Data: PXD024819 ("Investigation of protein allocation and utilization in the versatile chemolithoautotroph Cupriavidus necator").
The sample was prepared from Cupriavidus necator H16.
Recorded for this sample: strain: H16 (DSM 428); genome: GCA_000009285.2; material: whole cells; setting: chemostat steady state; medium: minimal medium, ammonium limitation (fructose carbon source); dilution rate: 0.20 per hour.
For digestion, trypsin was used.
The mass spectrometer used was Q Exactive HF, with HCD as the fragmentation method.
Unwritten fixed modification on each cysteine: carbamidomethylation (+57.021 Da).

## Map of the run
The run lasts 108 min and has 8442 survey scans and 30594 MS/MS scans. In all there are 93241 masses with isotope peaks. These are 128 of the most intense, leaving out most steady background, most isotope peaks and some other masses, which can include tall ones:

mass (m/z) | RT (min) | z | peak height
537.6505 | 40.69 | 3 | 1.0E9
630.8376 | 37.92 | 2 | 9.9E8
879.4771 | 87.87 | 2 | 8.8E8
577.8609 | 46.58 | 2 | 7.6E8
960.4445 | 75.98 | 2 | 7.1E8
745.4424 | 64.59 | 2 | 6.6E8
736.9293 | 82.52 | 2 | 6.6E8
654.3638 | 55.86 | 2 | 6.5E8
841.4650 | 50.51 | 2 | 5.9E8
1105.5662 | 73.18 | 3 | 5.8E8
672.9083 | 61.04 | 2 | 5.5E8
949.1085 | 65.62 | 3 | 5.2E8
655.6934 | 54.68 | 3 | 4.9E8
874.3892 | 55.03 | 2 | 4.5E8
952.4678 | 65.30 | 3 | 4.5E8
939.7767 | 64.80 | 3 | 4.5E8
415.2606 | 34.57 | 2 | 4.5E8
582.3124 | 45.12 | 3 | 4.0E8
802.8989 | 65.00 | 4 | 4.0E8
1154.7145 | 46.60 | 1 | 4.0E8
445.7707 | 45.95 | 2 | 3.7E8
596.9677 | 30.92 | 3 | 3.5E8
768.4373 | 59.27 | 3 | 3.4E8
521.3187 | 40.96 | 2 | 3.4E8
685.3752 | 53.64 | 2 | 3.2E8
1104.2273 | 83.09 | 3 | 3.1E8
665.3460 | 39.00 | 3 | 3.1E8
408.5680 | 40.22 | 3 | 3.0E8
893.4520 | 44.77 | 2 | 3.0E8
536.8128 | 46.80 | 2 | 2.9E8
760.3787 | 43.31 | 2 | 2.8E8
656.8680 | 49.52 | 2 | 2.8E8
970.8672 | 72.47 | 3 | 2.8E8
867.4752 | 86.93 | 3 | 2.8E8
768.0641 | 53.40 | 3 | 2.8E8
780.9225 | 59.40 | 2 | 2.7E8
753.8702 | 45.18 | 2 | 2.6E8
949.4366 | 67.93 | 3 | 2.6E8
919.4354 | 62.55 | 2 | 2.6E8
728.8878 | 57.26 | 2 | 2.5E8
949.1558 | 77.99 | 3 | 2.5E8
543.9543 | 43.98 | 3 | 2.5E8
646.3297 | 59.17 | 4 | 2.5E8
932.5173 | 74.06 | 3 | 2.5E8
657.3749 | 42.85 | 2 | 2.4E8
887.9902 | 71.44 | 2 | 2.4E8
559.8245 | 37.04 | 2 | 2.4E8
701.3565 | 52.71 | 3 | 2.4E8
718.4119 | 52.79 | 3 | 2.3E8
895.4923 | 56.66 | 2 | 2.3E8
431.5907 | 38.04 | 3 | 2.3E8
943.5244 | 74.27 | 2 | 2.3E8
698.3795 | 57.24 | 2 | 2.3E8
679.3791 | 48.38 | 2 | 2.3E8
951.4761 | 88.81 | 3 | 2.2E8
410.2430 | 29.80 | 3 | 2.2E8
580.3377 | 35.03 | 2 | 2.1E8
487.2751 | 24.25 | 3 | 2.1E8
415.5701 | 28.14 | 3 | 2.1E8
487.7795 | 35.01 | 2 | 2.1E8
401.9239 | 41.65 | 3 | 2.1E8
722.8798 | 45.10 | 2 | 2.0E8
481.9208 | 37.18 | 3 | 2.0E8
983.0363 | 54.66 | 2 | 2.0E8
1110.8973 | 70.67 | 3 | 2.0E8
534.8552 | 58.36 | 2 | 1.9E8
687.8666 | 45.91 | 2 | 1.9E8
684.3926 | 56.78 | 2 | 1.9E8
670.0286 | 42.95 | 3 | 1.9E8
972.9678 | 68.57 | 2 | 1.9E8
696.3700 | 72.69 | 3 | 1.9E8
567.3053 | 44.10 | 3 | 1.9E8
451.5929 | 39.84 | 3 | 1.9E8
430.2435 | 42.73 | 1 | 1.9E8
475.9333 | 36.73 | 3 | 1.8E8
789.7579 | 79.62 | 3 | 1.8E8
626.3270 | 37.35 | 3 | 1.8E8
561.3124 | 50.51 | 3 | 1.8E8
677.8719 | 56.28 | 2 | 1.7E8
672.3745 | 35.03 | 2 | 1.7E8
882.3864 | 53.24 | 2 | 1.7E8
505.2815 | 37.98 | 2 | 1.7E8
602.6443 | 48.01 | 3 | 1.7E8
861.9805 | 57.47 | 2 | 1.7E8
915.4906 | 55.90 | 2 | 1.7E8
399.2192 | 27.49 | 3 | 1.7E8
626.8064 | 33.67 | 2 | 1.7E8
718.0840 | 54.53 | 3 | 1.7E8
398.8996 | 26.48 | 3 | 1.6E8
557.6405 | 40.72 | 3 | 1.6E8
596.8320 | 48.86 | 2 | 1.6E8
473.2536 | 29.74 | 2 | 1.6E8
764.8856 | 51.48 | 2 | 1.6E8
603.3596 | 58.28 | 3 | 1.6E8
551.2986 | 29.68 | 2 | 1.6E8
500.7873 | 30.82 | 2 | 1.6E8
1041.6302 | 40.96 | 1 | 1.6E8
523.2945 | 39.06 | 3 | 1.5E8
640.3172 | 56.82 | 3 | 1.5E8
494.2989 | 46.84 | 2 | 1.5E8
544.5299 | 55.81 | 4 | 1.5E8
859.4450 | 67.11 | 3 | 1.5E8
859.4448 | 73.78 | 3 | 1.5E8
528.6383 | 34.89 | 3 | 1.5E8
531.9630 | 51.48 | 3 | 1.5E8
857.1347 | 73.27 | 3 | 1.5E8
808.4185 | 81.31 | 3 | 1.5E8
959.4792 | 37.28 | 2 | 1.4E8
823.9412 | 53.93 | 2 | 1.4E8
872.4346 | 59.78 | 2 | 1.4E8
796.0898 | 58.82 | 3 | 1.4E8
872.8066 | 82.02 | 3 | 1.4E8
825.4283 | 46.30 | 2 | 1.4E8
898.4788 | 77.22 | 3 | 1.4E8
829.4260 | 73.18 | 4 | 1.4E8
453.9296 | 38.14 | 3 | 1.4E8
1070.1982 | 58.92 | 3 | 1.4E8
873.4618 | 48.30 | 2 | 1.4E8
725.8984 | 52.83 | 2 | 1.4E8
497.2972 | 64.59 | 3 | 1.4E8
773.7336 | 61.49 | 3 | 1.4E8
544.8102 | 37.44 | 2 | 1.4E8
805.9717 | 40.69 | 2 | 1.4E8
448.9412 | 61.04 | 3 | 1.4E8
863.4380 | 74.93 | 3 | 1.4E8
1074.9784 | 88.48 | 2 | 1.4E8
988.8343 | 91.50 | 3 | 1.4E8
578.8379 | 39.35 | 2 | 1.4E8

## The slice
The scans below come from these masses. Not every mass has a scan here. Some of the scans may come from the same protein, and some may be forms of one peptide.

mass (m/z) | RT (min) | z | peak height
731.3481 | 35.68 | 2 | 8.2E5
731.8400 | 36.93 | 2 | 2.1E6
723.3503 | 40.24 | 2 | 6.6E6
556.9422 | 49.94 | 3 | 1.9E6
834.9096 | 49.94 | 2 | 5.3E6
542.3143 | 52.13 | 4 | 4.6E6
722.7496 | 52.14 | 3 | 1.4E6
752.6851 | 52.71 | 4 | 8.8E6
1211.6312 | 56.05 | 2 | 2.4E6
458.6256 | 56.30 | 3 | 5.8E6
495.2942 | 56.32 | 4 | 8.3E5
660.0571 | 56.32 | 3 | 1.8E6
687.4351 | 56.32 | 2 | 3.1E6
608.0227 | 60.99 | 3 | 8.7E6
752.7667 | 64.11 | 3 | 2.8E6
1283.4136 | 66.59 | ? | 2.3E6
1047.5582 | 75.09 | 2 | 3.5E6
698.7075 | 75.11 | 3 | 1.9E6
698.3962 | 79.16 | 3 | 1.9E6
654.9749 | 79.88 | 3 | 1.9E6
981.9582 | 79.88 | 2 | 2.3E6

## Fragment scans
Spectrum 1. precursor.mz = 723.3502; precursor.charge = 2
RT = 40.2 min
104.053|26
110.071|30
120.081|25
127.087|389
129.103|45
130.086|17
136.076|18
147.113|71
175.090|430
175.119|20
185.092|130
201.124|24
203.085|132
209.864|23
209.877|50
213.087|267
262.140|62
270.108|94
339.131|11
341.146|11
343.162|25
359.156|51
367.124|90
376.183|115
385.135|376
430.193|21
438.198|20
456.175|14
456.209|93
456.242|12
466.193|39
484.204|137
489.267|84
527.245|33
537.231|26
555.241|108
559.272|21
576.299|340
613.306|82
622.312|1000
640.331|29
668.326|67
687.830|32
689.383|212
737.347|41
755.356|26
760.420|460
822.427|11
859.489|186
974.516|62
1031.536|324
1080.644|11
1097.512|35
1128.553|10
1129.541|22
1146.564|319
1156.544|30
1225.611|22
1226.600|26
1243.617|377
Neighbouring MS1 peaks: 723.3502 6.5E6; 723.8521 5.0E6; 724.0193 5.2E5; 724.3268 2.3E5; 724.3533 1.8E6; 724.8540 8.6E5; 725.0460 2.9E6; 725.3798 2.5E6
Interpretation: AMPDGDVALSLNDK
Probability correct: 0.99
Fragment matches: 147.113: y1+, 262.140: y2+, 376.183: y3+, 489.267: y4+, 576.299: y5+, 689.383: y6+, 760.420: y7+, 859.489: y8+, 974.516: y9+, 1031.536: y10+, 1146.564: y11+, 1243.617: y12+, 622.312: y12++, 687.830: y13++, 203.085: b2+, 129.103: y1-H2O+, 130.086: y1-NH3+, 359.156: y3-NH3+, 559.272: y5-NH3+, 1128.553: y11-H2O+, 1129.541: y11-NH3+, 1225.611: y12-H2O+, 1226.600: y12-NH3+, 613.306: y12-H2O++, 175.090: a2+, 185.092: int PD-CO, 201.124: int LS, 213.087: int PD, 270.108: int PDG, 343.162: int LND, 385.135: int PDGD, 430.193: int SLND, 484.204: int PDGDV, 555.241: int PDGDVA, 104.053: immonium M

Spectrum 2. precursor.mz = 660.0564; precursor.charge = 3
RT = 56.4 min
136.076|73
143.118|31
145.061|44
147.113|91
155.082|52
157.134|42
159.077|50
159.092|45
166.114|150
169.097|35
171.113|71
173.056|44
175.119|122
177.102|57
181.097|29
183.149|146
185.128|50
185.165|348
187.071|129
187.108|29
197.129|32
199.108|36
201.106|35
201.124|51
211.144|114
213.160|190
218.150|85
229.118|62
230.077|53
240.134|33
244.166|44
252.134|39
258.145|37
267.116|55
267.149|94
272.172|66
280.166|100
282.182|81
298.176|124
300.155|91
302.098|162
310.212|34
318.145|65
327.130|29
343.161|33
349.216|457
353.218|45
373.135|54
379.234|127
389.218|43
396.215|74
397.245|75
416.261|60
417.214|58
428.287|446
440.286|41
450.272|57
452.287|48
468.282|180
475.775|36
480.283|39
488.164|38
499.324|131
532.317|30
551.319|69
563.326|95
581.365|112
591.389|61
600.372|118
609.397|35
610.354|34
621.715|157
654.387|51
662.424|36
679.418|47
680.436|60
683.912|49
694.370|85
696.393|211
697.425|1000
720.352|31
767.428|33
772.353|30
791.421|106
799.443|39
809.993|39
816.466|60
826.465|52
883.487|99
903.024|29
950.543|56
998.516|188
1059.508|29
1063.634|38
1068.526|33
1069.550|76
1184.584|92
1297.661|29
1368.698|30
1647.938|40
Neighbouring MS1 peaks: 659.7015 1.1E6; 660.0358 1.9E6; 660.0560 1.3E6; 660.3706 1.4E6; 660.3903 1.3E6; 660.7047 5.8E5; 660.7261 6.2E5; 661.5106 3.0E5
Interpretation: DNLLRPLQIVSGIVERR
Probability correct: 0.90
Fragment matches: 175.119: y1+, 166.114: y2++, 280.166: y4++, 816.466: y7+, 683.912: y12++, 621.715: y16+++, 230.077: b2+, 343.161: b3+, 950.543: b8+, 475.775: b8++, 1063.634: b9+, 532.317: b9++, 1647.938: b15+, 799.443: y7-NH3+, 809.993: y14-NH3++, 654.387: precursor-NH3+++

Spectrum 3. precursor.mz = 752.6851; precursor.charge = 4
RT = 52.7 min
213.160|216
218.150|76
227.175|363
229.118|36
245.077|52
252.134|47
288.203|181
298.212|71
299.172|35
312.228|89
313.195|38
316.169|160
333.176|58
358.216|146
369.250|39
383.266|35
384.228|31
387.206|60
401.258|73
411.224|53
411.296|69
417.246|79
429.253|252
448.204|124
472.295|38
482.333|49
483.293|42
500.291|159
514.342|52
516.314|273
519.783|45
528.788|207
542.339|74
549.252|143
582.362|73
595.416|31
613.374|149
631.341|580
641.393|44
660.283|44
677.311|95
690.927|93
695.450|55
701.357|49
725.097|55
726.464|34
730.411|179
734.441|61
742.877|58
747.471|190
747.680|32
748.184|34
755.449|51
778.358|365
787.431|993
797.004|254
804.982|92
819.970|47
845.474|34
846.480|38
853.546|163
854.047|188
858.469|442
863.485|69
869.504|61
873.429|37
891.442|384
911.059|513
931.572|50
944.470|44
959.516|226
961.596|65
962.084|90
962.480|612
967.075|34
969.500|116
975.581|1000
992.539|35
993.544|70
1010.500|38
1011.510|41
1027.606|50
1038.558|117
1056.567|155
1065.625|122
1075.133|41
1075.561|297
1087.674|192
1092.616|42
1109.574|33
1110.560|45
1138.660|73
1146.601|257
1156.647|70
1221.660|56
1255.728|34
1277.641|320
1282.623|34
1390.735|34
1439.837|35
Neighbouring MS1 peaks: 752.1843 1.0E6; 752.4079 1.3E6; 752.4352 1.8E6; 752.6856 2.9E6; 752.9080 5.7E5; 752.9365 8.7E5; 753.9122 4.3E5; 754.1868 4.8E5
Interpretation: VLVAQALVHRPPVIVLDEPTAGVDVELR selected as M+2
Probability correct: 0.99
Fragment matches: 288.203: y2+, 417.246: y3+, 516.314: y4+, 631.341: y5+, 730.411: y6+, 787.431: y7+, 858.469: y8+, 959.516: y9+, 1056.567: y10+, 528.788: y10++, 213.160: b2+, 312.228: b3+, 383.266: b4+, 582.362: b6+, 695.450: b7+, 931.572: b9+, 1087.674: b10+, 641.393: b12++, 690.927: b13++, 747.471: b14++, 797.004: b15++, 853.546: b16++, 911.059: b17++, 975.581: b18++, 1138.660: b22++, 1038.558: y10-H2O+, 519.783: y10-H2O++, 1282.623: y12-H2O+, 967.075: b18-NH3++, 1065.625: b20-H2O++, 747.680: precursor-H2O++++, 229.118: int LD, 245.077: int DE, 299.172: int VAQ, 854.047: b16++ isotope

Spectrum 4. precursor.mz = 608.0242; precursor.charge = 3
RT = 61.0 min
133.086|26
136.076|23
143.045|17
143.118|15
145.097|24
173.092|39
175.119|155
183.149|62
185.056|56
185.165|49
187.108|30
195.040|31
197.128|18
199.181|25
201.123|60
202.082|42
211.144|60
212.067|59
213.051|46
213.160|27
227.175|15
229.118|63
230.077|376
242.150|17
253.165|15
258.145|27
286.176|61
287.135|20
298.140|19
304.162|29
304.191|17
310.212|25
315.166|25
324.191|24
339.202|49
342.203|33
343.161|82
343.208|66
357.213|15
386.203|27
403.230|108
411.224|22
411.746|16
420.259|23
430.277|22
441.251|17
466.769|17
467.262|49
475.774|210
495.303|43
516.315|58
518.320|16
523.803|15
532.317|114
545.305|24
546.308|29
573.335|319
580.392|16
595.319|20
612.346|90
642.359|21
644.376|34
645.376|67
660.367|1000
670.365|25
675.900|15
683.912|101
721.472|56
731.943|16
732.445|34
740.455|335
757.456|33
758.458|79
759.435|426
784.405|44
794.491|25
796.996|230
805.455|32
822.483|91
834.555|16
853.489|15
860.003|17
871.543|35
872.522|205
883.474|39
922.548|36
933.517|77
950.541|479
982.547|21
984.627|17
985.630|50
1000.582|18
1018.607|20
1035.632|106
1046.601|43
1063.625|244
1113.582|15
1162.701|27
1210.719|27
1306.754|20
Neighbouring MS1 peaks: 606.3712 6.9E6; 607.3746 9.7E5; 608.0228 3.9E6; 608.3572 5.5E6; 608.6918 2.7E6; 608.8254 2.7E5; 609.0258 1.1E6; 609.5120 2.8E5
Compared with scan 2, the neutral mass is about 156.10 Da lighter. Recurring here: scan 2's b2+, b3+, b8+, b8++, b9+, b9++ and y1+. Shifted by that mass: that scan's y7+ to 660.367 (y6+ here).
Interpretation: DNLLRPLQIVSGIVER
Probability correct: 0.99
Fragment matches: 175.119: y1+, 304.162: y2+, 403.230: y3+, 516.315: y4+, 573.335: y5+, 660.367: y6+, 759.435: y7+, 872.522: y8+, 1000.582: y9+, 1210.719: y11+, 683.912: y12++, 740.455: y13++, 796.996: y14++, 230.077: b2+, 343.161: b3+, 612.346: b5+, 822.483: b7+, 411.746: b7++, 950.541: b8+, 475.774: b8++, 1063.625: b9+, 532.317: b9++, 1162.701: b10+, 1306.754: b12+, 287.135: y2-NH3+, 386.203: y3-NH3+, 642.359: y6-H2O+, 731.943: y13-NH3++, 212.067: b2-H2O+, 213.051: b2-NH3+, 595.319: b5-NH3+, 805.455: b7-NH3+, 933.517: b8-NH3+, 466.769: b8-H2O++, 467.262: b8-NH3++, 1046.601: b9-NH3+, 523.803: b9-NH3++, 202.082: a2+, 315.166: a3+, 794.491: a7+, 922.548: a8+, 1035.632: a9+, 183.149: int PL-CO, 185.165: int IV-CO, 187.108: int VS, 199.181: int LL-CO, 201.123: int VE-CO, 211.144: int PL, 213.160: int IV, 227.175: int LL, 229.118: int VE, 242.150: int LQ, 258.145: int SGI, 324.191: int IVE-H2O, 339.202: int PLQ, 342.203: int IVE, 357.213: int IVSG, 495.303: int RPLQ

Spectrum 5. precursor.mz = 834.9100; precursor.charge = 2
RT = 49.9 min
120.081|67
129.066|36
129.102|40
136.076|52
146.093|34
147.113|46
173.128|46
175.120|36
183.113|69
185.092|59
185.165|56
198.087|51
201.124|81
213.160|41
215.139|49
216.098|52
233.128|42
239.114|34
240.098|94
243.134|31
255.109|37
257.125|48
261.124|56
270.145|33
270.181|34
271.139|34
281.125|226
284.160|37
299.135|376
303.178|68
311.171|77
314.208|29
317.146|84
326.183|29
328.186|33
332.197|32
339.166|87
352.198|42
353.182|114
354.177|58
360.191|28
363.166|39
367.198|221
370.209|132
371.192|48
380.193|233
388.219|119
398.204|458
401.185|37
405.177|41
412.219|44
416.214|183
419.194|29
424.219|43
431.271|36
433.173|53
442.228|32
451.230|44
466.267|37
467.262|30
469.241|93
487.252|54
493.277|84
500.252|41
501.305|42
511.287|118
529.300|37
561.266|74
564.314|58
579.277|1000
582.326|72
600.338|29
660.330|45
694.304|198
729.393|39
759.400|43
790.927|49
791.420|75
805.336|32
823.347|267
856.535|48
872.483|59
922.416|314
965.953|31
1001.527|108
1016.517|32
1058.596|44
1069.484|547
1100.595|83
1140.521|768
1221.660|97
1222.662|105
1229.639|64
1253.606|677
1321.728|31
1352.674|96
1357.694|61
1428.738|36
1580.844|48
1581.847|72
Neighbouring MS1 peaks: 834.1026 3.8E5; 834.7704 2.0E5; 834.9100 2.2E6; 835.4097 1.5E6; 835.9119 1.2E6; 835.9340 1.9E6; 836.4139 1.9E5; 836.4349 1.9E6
Interpretation: GGTTVIAFVEDPDGYK
Probability correct: 0.99
Fragment matches: 147.113: y1+, 367.198: y3+, 579.277: y5+, 694.304: y6+, 823.347: y7+, 922.416: y8+, 1069.484: y9+, 1140.521: y10+, 1253.606: y11+, 1352.674: y12+, 216.098: b3+, 317.146: b4+, 416.214: b5+, 529.300: b6+, 600.338: b7+, 129.102: y1-H2O+, 561.266: y5-H2O+, 805.336: y7-H2O+, 198.087: b3-H2O+, 299.135: b4-H2O+, 398.204: b5-H2O+, 511.287: b6-H2O+, 582.326: b7-H2O+, 729.393: b8-H2O+, 388.219: a5+, 501.305: a6+, 173.128: int TV-CO, 183.113: int TV-H2O, 185.165: int VI-CO, 201.124: int TV, 213.160: int VI, 314.208: int TVI, 332.197: int IAF, 433.173: int PDGY, 120.081: immonium F, 136.076: immonium Y

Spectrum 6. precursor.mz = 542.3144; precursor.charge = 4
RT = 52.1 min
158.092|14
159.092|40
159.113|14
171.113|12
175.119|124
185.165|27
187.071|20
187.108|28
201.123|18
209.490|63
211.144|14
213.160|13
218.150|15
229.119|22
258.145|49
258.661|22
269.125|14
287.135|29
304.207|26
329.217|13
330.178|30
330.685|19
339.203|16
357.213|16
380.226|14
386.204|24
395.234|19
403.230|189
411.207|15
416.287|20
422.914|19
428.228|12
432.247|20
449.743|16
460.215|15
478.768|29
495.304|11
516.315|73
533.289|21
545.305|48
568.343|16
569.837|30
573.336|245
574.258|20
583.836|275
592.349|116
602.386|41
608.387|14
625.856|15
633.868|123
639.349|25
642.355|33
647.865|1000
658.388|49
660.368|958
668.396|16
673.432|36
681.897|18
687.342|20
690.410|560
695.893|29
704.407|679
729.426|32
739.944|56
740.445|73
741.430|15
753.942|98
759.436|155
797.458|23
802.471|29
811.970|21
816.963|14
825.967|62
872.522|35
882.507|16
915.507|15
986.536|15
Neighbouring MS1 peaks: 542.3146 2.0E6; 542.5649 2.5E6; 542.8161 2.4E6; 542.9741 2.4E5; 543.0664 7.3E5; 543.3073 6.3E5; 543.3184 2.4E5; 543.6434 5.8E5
Compared with scan 4, this peptide measures about 344.18 Da heavier. Recurring here: scan 4's y1+, y3+, y4+, y5+, y6+, y7+ and y8+. Shifted by that mass, divided by the ion's charge: scan 4's b2+ to 574.258 (b5+ here), b3+ to 687.342 (b6+ here), b7++ to 583.836 (b10++ here), b8++ to 647.865 (b11++ here), b9++ to 704.407 (b12++ here).
Interpretation: TSRDNLLRPLQIVSGIVER
Probability correct: 0.99
Fragment matches: 175.119: y1+, 403.230: y3+, 516.315: y4+, 258.661: y4++, 573.336: y5+, 660.368: y6+, 330.685: y6++, 759.436: y7+, 380.226: y7++, 872.522: y8+, 460.215: b4+, 574.258: b5+, 687.342: b6+, 478.768: b8++, 583.836: b10++, 647.865: b11++, 432.247: b11+++, 704.407: b12++, 753.942: b13++, 797.458: b14++, 825.967: b15++, 882.507: b16++, 158.092: y1-NH3+, 287.135: y2-NH3+, 386.204: y3-NH3+, 642.355: y6-H2O+, 741.430: y7-H2O+, 639.349: b11-NH3++, 695.893: b12-NH3++, 816.963: b15-H2O++, 159.113: int VS-CO, 171.113: int GI, 185.165: int IV-CO, 187.108: int VS, 201.123: int VE-CO, 211.144: int PL, 213.160: int IV, 229.119: int VE, 258.145: int SGI, 339.203: int PLQ, 357.213: int IVSG, 495.304: int RPLQ

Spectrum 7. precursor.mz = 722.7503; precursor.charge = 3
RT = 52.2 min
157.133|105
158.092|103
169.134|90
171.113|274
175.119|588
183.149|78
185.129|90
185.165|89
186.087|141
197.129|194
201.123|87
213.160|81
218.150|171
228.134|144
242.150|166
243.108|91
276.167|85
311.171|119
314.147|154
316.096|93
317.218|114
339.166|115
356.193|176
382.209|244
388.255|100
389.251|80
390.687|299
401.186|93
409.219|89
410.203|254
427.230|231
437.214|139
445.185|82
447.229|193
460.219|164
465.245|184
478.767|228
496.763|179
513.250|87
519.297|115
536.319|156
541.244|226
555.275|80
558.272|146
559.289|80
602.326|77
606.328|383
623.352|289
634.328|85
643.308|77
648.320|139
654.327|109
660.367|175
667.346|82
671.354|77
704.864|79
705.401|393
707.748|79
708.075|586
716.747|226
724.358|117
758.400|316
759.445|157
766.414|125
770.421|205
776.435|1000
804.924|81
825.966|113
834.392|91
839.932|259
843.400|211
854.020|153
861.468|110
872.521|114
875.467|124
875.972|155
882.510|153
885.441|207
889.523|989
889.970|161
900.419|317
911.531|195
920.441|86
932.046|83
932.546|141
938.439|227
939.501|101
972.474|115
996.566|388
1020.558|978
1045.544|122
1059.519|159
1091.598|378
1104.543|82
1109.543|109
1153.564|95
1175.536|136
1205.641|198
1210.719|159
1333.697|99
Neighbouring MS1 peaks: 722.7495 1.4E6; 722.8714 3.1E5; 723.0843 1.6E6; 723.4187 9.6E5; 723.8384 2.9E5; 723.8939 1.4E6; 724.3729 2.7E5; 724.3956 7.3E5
Same neutral mass as scan 6, at another charge and at about the same time. Recurring here: scan 6's b4+, b8++, b15++, b16++, y1+, y6+ and y8+.
Interpretation: TSRDNLLRPLQIVSGIVER
Probability correct: 0.99
Fragment matches: 175.119: y1+, 660.367: y6+, 872.521: y8+, 1210.719: y11+, 854.020: y15++, 911.531: y16++, 460.219: b4+, 478.767: b8++, 825.966: b15++, 882.510: b16++, 932.046: b17++, 996.566: b18++, 158.092: y1-NH3+, 939.501: b8-NH3+, 716.747: precursor-H2O+++, 932.546: b17++ isotope

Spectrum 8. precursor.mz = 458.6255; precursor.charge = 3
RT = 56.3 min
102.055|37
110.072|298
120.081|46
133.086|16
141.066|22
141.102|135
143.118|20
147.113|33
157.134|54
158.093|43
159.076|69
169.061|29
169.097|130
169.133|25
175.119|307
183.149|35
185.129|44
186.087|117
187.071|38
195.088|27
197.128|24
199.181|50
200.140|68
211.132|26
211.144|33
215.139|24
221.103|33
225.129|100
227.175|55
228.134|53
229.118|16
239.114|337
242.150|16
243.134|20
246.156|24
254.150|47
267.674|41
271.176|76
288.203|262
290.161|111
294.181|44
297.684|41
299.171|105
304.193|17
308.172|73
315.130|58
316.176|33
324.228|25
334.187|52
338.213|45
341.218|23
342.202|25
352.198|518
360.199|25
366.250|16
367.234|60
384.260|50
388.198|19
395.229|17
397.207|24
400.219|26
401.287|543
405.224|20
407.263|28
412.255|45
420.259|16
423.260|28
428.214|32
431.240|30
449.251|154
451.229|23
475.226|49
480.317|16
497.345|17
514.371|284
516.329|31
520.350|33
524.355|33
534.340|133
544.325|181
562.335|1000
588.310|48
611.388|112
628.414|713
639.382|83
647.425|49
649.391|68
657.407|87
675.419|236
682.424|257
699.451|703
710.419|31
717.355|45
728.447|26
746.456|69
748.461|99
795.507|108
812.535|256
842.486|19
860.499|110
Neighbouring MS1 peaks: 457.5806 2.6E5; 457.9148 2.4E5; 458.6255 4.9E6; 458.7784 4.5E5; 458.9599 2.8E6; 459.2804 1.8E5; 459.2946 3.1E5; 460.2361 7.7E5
Interpretation: HTLPILANLLIR
Probability correct: 0.99
Fragment matches: 175.119: y1+, 288.203: y2+, 401.287: y3+, 514.371: y4+, 628.414: y5+, 699.451: y6+, 812.535: y7+, 239.114: b2+, 352.198: b3+, 449.251: b4+, 225.129: b4++, 562.335: b5+, 675.419: b6+, 338.213: b6++, 746.456: b7+, 860.499: b8+, 158.093: y1-NH3+, 271.176: y2-NH3+, 384.260: y3-NH3+, 497.345: y4-NH3+, 611.388: y5-NH3+, 682.424: y6-NH3+, 795.507: y7-NH3+, 221.103: b2-H2O+, 334.187: b3-H2O+, 431.240: b4-H2O+, 544.325: b5-H2O+, 657.407: b6-H2O+, 728.447: b7-H2O+, 842.486: b8-H2O+, 534.340: a5+, 647.425: a6+, 157.134: int LA-CO, 183.149: int LP-CO, 185.129: int LA, 186.087: int AN, 197.128: int TL-H2O, 199.181: int IL-CO, 200.140: int NL-CO, 211.144: int LP, 215.139: int TL, 227.175: int IL, 228.134: int NL, 299.171: int LAN, 324.228: int LPI, 341.218: int NLL, 412.255: int ILAN, 110.072: immonium H

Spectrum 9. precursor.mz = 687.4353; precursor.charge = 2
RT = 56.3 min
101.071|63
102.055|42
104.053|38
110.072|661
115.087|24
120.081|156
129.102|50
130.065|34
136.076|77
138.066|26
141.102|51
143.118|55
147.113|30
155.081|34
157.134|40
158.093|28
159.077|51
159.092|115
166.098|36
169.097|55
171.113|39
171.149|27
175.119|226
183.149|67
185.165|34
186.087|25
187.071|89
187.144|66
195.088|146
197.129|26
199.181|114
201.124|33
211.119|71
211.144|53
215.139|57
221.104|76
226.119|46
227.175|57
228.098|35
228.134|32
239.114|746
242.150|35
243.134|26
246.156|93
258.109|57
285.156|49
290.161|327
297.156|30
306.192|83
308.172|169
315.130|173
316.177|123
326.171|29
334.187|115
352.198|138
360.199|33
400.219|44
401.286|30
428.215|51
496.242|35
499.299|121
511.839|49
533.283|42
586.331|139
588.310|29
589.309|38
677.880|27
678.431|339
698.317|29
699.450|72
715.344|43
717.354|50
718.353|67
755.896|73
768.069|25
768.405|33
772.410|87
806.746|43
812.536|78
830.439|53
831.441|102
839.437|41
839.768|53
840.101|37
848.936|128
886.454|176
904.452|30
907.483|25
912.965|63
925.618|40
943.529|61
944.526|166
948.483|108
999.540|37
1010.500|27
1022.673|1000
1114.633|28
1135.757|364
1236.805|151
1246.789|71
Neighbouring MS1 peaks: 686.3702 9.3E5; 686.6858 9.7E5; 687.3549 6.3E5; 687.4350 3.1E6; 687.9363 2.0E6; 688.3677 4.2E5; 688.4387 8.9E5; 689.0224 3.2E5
The same neutral mass as scan 8, in a different charge state and at about the same time. Recurring here: that scan's b2+, b3+, y1+, y3+, y6+ and y7+.
Interpretation: HTLPILANLLIR
Probability correct: 0.99
Fragment matches: 175.119: y1+, 401.286: y3+, 699.450: y6+, 812.536: y7+, 925.618: y8+, 1022.673: y9+, 511.839: y9++, 1135.757: y10+, 1236.805: y11+, 239.114: b2+, 352.198: b3+, 158.093: y1-NH3+, 221.104: b2-H2O+, 334.187: b3-H2O+, 211.119: a2+, 678.431: precursor-H2O++, 183.149: int LP-CO, 187.144: int TL-CO, 197.129: int TL-H2O, 199.181: int IL-CO, 211.144: int LP, 215.139: int TL, 227.175: int IL, 228.134: int NL, 110.072: immonium H
Probably co-isolated: QGVIDMAVGSTINWSPQVR [z=3] - 186.087: b2+, 285.156: b3+, 499.299: y4+, 586.331: y5+, 715.344: b7+, 772.410: y6+, 886.454: y7+, 999.540: y8+

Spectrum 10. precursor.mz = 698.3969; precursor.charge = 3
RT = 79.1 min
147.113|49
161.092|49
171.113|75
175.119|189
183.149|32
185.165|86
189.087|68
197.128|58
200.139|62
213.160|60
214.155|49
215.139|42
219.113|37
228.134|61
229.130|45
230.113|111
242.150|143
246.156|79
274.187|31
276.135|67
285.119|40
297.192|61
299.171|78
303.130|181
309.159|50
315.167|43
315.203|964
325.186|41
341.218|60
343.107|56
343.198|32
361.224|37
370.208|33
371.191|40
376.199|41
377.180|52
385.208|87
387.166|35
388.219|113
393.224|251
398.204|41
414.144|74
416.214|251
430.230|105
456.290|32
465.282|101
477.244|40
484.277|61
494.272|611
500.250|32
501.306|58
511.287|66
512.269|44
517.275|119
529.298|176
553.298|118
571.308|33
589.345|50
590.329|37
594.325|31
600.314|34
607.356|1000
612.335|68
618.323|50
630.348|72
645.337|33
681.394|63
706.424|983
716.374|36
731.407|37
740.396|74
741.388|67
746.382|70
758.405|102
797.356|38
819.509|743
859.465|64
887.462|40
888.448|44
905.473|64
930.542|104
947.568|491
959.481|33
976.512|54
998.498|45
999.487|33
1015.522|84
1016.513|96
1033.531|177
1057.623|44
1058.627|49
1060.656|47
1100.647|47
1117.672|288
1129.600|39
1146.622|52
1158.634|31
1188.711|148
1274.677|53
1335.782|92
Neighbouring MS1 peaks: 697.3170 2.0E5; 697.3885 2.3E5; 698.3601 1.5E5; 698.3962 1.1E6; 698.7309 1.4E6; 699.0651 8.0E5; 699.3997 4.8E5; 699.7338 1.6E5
Interpretation: TSNLLTQFAGLQLVLTFAR
Probability correct: 0.99
Fragment matches: 175.119: y1+, 246.156: y2+, 393.224: y3+, 494.272: y4+, 607.356: y5+, 706.424: y6+, 819.509: y7+, 947.568: y8+, 1060.656: y9+, 1117.672: y10+, 1188.711: y11+, 1335.782: y12+, 189.087: b2+, 303.130: b3+, 416.214: b4+, 529.298: b5+, 630.348: b6+, 758.405: b7+, 905.473: b8+, 976.512: b9+, 1033.531: b10+, 1146.622: b11+, 1274.677: b12+, 229.130: y2-NH3+, 376.199: y3-NH3+, 477.244: y4-NH3+, 589.345: y5-H2O+, 590.329: y5-NH3+, 930.542: y8-NH3+, 465.282: y8-H2O++, 1100.647: y10-NH3+, 285.119: b3-H2O+, 398.204: b4-H2O+, 511.287: b5-H2O+, 512.269: b5-NH3+, 612.335: b6-H2O+, 740.396: b7-H2O+, 887.462: b8-H2O+, 888.448: b8-NH3+, 959.481: b9-NH3+, 1015.522: b10-H2O+, 1016.513: b10-NH3+, 161.092: a2+, 388.219: a4+, 501.306: a5+, 171.113: int GL, 185.165: int LV-CO, 197.128: int LT-H2O, 200.139: int NL-CO, 213.160: int LV, 214.155: int LQ-CO, 215.139: int LT, 219.113: int FA, 228.134: int NL, 230.113: int TQ, 242.150: int LQ, 276.135: int QF, 299.171: int GLQ, 315.167: int SNL, 325.186: int LTQ-H2O, 341.218: int NLL, 343.198: int LTQ, 370.208: int AGLQ, 377.180: int TQF

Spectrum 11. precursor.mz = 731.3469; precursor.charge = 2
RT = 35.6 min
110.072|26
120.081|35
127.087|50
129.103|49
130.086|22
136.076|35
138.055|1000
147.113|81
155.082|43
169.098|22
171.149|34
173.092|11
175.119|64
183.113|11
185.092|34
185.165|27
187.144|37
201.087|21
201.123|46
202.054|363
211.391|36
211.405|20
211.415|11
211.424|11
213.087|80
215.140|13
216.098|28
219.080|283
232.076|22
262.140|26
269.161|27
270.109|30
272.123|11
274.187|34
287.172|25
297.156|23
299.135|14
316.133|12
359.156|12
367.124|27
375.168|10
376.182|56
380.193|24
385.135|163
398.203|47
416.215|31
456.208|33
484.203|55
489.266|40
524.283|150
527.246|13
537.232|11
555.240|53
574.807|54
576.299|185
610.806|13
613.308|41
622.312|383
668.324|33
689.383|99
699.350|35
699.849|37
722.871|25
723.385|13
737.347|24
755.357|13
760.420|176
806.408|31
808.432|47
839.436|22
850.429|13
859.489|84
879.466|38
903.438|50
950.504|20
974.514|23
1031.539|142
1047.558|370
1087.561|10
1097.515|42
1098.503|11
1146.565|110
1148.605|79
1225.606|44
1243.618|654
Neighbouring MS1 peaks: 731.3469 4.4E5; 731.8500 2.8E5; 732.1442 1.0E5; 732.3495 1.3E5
Relative to scan 1, the neutral mass is about 15.99 Da heavier. The peaks in common include scan 1's y6+, y7+, y8+, y9+, y10+, y11+, y12+ and y12++. Shifted by that mass: scan 1's b2+ to 219.080.
Interpretation: AM[Oxidation]PDGDVALSLNDK
Probability correct: 0.99
Fragment matches: 147.113: y1+, 262.140: y2+, 376.182: y3+, 489.266: y4+, 576.299: y5+, 689.383: y6+, 760.420: y7+, 859.489: y8+, 974.514: y9+, 1031.539: y10+, 1146.565: y11+, 1243.618: y12+, 622.312: y12++, 219.080: b2+, 316.133: b3+, 129.103: y1-H2O+, 130.086: y1-NH3+, 359.156: y3-NH3+, 1225.606: y12-H2O+, 613.308: y12-H2O++, 155.082: b2-CH4SO+, 699.350: precursor-CH4SO++, 270.109: int PDG, 272.123: int GDV, 385.135: int PDGD, 484.203: int PDGDV, 555.240: int PDGDVA, 699.849: precursor-CH4SO++ isotope

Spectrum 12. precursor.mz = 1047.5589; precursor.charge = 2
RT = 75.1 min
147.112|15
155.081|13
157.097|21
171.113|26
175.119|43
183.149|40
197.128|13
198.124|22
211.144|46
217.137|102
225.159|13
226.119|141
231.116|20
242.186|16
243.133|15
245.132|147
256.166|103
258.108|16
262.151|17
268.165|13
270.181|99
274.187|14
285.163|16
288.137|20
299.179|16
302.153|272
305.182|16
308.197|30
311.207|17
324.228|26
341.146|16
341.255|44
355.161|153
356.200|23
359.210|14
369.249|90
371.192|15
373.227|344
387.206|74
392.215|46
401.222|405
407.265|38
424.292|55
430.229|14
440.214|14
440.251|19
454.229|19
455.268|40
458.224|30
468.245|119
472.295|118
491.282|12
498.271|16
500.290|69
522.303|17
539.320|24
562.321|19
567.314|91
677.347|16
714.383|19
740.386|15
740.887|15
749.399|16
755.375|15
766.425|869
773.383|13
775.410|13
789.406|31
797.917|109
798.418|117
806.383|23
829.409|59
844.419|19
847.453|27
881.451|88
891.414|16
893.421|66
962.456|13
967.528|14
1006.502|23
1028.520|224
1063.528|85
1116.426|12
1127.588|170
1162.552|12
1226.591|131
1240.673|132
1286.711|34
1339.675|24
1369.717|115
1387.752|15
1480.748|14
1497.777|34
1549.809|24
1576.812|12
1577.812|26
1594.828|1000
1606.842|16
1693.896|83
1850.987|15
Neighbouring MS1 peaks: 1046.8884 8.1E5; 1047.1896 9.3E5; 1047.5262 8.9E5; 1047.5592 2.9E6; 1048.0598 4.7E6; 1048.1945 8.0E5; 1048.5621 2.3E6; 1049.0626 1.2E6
Interpretation: MLGVVPQELVFDPFFTVR
Probability correct: 0.99
Fragment matches: 175.119: y1+, 274.187: y2+, 522.303: y4+, 766.425: y6+, 881.451: y7+, 1028.520: y8+, 1127.588: y9+, 1240.673: y10+, 1369.717: y11+, 1497.777: y12+, 1594.828: y13+, 797.917: y13++, 1693.896: y14+, 847.453: y14++, 245.132: b2+, 302.153: b3+, 401.222: b4+, 500.290: b5+, 967.528: b9+, 1480.748: y12-NH3+, 740.386: y12-H2O++, 1576.812: y13-H2O+, 1577.812: y13-NH3+, 789.406: y13-NH3++, 217.137: a2+, 373.227: a4+, 472.295: a5+, 157.097: int GV, 197.128: int VP, 198.124: int PQ-CO, 226.119: int PQ, 243.133: int EL, 256.166: int GVV, 258.108: int QE, 270.181: int LGV, 355.161: int PQE, 369.249: int LGVV, 371.192: int QEL, 454.229: int VPQE, 468.245: int PQEL, 567.314: int PQELV, 714.383: int PQELVF, 740.887: y12-H2O++ isotope, 798.418: y13++ isotope
Probably co-isolated: AVEGTPFASLAEQMTGPLIYGISEDAVSSAK [z=3] - 147.112: y1+, 171.113: b2+, 305.182: y3+, 392.215: y4+, 458.224: b5+, 491.282: y5+, 562.321: y6+, 677.347: y7+, 773.383: b8+, 893.421: y9+, 1006.502: y10+, 1063.528: y11+, 1226.591: y12+, 1339.675: y13+, 1549.809: y15+, 1606.842: y16+

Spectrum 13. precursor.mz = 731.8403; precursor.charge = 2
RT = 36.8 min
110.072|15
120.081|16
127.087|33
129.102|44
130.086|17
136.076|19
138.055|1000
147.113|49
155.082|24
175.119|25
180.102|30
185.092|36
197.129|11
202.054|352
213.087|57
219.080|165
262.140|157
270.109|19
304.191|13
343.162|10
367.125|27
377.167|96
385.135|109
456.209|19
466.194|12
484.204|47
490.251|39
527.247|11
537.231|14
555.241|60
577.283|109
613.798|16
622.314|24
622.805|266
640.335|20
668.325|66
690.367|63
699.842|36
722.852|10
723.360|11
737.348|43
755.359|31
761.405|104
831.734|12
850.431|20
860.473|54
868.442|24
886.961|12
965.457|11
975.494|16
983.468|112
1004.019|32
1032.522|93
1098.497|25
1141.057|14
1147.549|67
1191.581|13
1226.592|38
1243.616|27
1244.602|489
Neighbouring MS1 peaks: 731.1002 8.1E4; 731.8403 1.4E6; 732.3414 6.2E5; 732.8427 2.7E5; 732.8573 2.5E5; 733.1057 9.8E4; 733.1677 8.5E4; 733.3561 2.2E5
Against scan 11, the neutral mass is about 0.99 Da heavier. Recurring here: scan 11's b2+, y1+ and y2+. Shifted by that mass: that scan's y3+ to 377.167, y4+ to 490.251, y5+ to 577.283, y6+ to 690.367, y7+ to 761.405.
Interpretation: AM[Oxidation]PDGDVALSLN[Deamidated]DK
Probability correct: 0.99
Fragment matches: 147.113: y1+, 262.140: y2+, 377.167: y3+, 490.251: y4+, 577.283: y5+, 690.367: y6+, 761.405: y7+, 860.473: y8+, 975.494: y9+, 1032.522: y10+, 1147.549: y11+, 1244.602: y12+, 622.805: y12++, 219.080: b2+, 129.102: y1-H2O+, 130.086: y1-NH3+, 1226.592: y12-H2O+, 613.798: y12-H2O++, 155.082: b2-CH4SO+, 699.842: precursor-CH4SO++, 185.092: int PD-CO, 213.087: int PD, 270.109: int PDG, 343.162: int GDVA, 385.135: int PDGD, 484.204: int PDGDV, 555.241: int PDGDVA

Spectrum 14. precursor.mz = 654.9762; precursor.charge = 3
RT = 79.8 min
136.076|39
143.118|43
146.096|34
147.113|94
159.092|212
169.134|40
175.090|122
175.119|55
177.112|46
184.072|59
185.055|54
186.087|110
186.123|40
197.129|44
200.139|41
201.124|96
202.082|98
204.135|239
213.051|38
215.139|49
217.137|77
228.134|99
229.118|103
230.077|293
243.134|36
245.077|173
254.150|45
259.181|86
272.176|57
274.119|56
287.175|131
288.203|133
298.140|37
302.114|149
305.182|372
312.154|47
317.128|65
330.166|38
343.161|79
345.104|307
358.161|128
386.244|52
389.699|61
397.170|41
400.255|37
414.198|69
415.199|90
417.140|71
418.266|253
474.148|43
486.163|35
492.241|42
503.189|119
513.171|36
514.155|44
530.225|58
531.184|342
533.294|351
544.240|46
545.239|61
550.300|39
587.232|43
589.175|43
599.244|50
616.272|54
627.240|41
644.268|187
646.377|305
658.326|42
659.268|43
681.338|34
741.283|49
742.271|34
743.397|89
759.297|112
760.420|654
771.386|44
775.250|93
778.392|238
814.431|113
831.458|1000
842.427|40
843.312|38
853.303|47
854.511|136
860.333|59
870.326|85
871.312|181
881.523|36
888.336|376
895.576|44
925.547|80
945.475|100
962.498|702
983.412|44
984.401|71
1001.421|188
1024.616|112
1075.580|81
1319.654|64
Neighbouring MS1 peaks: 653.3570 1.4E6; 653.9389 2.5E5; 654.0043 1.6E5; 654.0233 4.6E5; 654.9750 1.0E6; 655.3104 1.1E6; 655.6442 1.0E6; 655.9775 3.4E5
Interpretation: NDDWIDEIMANLDLTGK
Probability correct: 0.99
Fragment matches: 147.113: y1+, 204.135: y2+, 305.182: y3+, 418.266: y4+, 533.294: y5+, 646.377: y6+, 760.420: y7+, 831.458: y8+, 962.498: y9+, 1075.580: y10+, 1319.654: y12+, 230.077: b2+, 345.104: b3+, 531.184: b4+, 644.268: b5+, 759.297: b6+, 888.336: b7+, 1001.421: b8+, 186.123: y2-H2O+, 287.175: y3-H2O+, 400.255: y4-H2O+, 201.124: y4-NH3++, 743.397: y7-NH3+, 814.431: y8-NH3+, 945.475: y9-NH3+, 213.051: b2-NH3+, 513.171: b4-H2O+, 514.155: b4-NH3+, 627.240: b5-NH3+, 741.283: b6-H2O+, 742.271: b6-NH3+, 870.326: b7-H2O+, 871.312: b7-NH3+, 983.412: b8-H2O+, 984.401: b8-NH3+, 202.082: a2+, 503.189: a4+, 616.272: a5+, 186.087: int AN, 197.129: int LT-H2O, 200.139: int NL-CO, 215.139: int LT, 228.134: int NL, 229.118: int ID, 243.134: int EI, 245.077: int DE, 274.119: int DW-CO, 302.114: int DW, 312.154: int DLT-H2O, 317.128: int MAN, 330.166: int DLT, 343.161: int NLD, 358.161: int IDE, 414.198: int ANLD, 415.199: int DWI, 417.140: int DDW, 530.225: int DDWI, 544.240: int WIDE, 159.092: immonium W

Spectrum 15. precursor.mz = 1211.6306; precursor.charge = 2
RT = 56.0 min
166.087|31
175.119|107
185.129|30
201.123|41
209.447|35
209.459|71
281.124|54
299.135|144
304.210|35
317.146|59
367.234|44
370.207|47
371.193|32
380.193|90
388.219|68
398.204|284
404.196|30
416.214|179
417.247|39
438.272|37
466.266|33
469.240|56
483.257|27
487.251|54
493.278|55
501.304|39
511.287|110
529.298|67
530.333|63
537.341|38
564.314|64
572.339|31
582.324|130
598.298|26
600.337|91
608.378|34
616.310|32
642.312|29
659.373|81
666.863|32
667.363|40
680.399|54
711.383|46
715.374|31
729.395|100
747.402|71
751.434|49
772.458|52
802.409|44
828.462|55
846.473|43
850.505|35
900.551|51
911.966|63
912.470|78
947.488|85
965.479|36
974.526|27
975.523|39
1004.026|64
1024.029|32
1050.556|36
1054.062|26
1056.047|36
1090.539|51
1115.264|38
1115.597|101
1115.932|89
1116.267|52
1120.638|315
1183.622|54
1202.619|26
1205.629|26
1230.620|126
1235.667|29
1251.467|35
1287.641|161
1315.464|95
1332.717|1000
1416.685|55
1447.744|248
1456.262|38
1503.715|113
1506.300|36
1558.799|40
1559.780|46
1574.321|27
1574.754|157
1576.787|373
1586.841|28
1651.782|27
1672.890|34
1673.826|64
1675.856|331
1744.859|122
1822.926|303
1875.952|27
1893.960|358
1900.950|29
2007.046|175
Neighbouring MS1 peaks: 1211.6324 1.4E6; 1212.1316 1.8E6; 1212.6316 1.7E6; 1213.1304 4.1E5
Relative to scan 5, this peptide measures about 753.44 Da heavier. The peaks in common include that scan's b4+, b5+, b6+ and b7+. Shifted by that mass: that scan's y1+ to 900.551 (y7+ here), y3+ to 1120.638 (y9+ here), y5+ to 1332.717 (y11+ here), y6+ to 1447.744 (y12+ here), y7+ to 1576.787 (y13+ here).
Interpretation: GGTTVIAFVEDPDGYKIELIER
Probability correct: 0.99
Fragment matches: 175.119: y1+, 417.247: y3+, 530.333: y4+, 659.373: y5+, 772.458: y6+, 900.551: y7+, 1120.638: y9+, 1235.667: y10+, 1332.717: y11+, 666.863: y11++, 1447.744: y12+, 1576.787: y13+, 1675.856: y14+, 1822.926: y15+, 911.966: y15++, 1893.960: y16+, 947.488: y16++, 2007.046: y17+, 1004.026: y17++, 317.146: b4+, 416.214: b5+, 529.298: b6+, 600.337: b7+, 747.402: b8+, 846.473: b9+, 975.523: b10+, 1090.539: b11+, 715.374: y12-H2O++, 1875.952: y16-H2O+, 299.135: b4-H2O+, 398.204: b5-H2O+, 511.287: b6-H2O+, 582.324: b7-H2O+, 729.395: b8-H2O+, 828.462: b9-H2O+, 388.219: a5+, 501.304: a6+, 572.339: a7+, 1202.619: precursor-H2O++, 185.129: int IA, 201.123: int TV, 667.363: y11++ isotope, 912.470: y15++ isotope

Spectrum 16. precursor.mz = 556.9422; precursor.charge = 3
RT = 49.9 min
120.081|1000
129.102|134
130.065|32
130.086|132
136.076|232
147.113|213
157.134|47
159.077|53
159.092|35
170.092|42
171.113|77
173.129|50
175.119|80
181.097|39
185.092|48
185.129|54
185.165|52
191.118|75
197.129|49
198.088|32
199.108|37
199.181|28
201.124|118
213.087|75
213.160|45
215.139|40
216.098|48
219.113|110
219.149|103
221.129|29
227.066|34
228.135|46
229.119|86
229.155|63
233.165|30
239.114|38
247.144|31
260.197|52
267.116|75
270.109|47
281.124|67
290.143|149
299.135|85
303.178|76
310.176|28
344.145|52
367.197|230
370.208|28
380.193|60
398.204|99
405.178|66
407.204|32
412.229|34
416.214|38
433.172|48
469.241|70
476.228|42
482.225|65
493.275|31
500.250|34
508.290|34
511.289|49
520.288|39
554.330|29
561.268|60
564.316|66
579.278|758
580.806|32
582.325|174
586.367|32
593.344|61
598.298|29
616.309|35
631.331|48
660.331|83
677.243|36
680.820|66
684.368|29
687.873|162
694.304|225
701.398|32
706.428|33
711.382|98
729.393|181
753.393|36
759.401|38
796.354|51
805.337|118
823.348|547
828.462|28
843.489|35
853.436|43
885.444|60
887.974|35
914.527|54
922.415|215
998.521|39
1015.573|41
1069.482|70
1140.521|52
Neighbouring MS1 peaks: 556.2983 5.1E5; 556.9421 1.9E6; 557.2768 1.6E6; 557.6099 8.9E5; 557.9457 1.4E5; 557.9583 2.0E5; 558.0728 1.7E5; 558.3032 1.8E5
Same neutral mass as scan 5, in a different charge state and at about the same time. Shared peaks include that scan's y1+, y3+, y5+, y6+, y7+, y8+, y9+ and y10+.
Interpretation: GGTTVIAFVEDPDGYK
Probability correct: 0.99
Fragment matches: 147.113: y1+, 310.176: y2+, 367.197: y3+, 482.225: y4+, 579.278: y5+, 290.143: y5++, 694.304: y6+, 823.348: y7+, 922.415: y8+, 1069.482: y9+, 1140.521: y10+, 216.098: b3+, 416.214: b5+, 129.102: y1-H2O+, 130.086: y1-NH3+, 561.268: y5-H2O+, 805.337: y7-H2O+, 198.088: b3-H2O+, 299.135: b4-H2O+, 398.204: b5-H2O+, 511.289: b6-H2O+, 582.325: b7-H2O+, 729.393: b8-H2O+, 828.462: b9-H2O+, 157.134: int IA-CO, 159.077: int GT, 173.129: int TV-CO, 185.092: int DP-CO, 185.129: int IA, 185.165: int VI-CO, 191.118: int AF-CO, 201.124: int TV, 213.087: int DP, 213.160: int VI, 219.113: int AF, 219.149: int FV-CO, 229.119: int VE, 247.144: int FV, 270.109: int PDG, 344.145: int VED, 433.172: int PDGY, 120.081: immonium F, 136.076: immonium Y

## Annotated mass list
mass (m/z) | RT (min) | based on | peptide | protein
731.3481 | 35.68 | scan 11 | AM[Oxidation]PDGDVALSLNDK | dnaN
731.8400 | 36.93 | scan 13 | AM[Oxidation]PDGDVALSLN[Deamidated]DK | dnaN
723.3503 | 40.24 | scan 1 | AMPDGDVALSLNDK | dnaN
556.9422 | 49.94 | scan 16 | GGTTVIAFVEDPDGYK | gloA1
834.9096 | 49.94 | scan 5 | GGTTVIAFVEDPDGYK | gloA1
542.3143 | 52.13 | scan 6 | TSRDNLLRPLQIVSGIVER | dnaN
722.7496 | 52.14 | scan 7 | TSRDNLLRPLQIVSGIVER | dnaN
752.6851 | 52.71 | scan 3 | VLVAQALVHRPPVIVLDEPTAGVDVELR selected as M+2 | ABC transporter ATP-binding protein (Q0K682)
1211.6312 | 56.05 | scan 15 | GGTTVIAFVEDPDGYKIELIER | gloA1
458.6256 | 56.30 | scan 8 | HTLPILANLLIR | dnaN
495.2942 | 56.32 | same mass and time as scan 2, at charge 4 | DNLLRPLQIVSGIVERR | dnaN
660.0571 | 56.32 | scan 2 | DNLLRPLQIVSGIVERR | dnaN
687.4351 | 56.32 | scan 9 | HTLPILANLLIR | dnaN
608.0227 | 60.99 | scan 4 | DNLLRPLQIVSGIVER | dnaN
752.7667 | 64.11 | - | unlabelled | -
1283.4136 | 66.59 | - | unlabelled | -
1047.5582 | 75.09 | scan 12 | MLGVVPQELVFDPFFTVR | ABC transporter ATP-binding protein (Q0K682)
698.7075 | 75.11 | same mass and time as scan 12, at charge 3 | MLGVVPQELVFDPFFTVR | ABC transporter ATP-binding protein (Q0K682)
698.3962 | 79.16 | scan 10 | TSNLLTQFAGLQLVLTFAR | ABC transporter ATP-binding protein (Q0K682)
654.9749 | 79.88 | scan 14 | NDDWIDEIMANLDLTGK | ABC transporter ATP-binding protein (Q0K682)
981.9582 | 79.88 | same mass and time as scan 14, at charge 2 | NDDWIDEIMANLDLTGK | ABC transporter ATP-binding protein (Q0K682)

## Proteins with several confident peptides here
- Scans 1, 2, 4, 6, 7, 8, 9, 11 and 13: 5 peptides of Beta sliding clamp (dnaN, Q0KFR7). These scans cover residues 6-37 and 82-95 of its 371 residues.
- Scans 3, 10, 12 and 14: 4 peptides of ABC transporter ATP-binding protein (H16_A3421, Q0K682). These scans cover residues 77-94, 109-125, 141-168 and 216-234 of its 316 residues.
- Scans 5, 15 and 16: 2 peptides of Lactoylglutathione lyase (gloA1, Q0KEA4). These scans cover residues 105-126 of its 135 residues.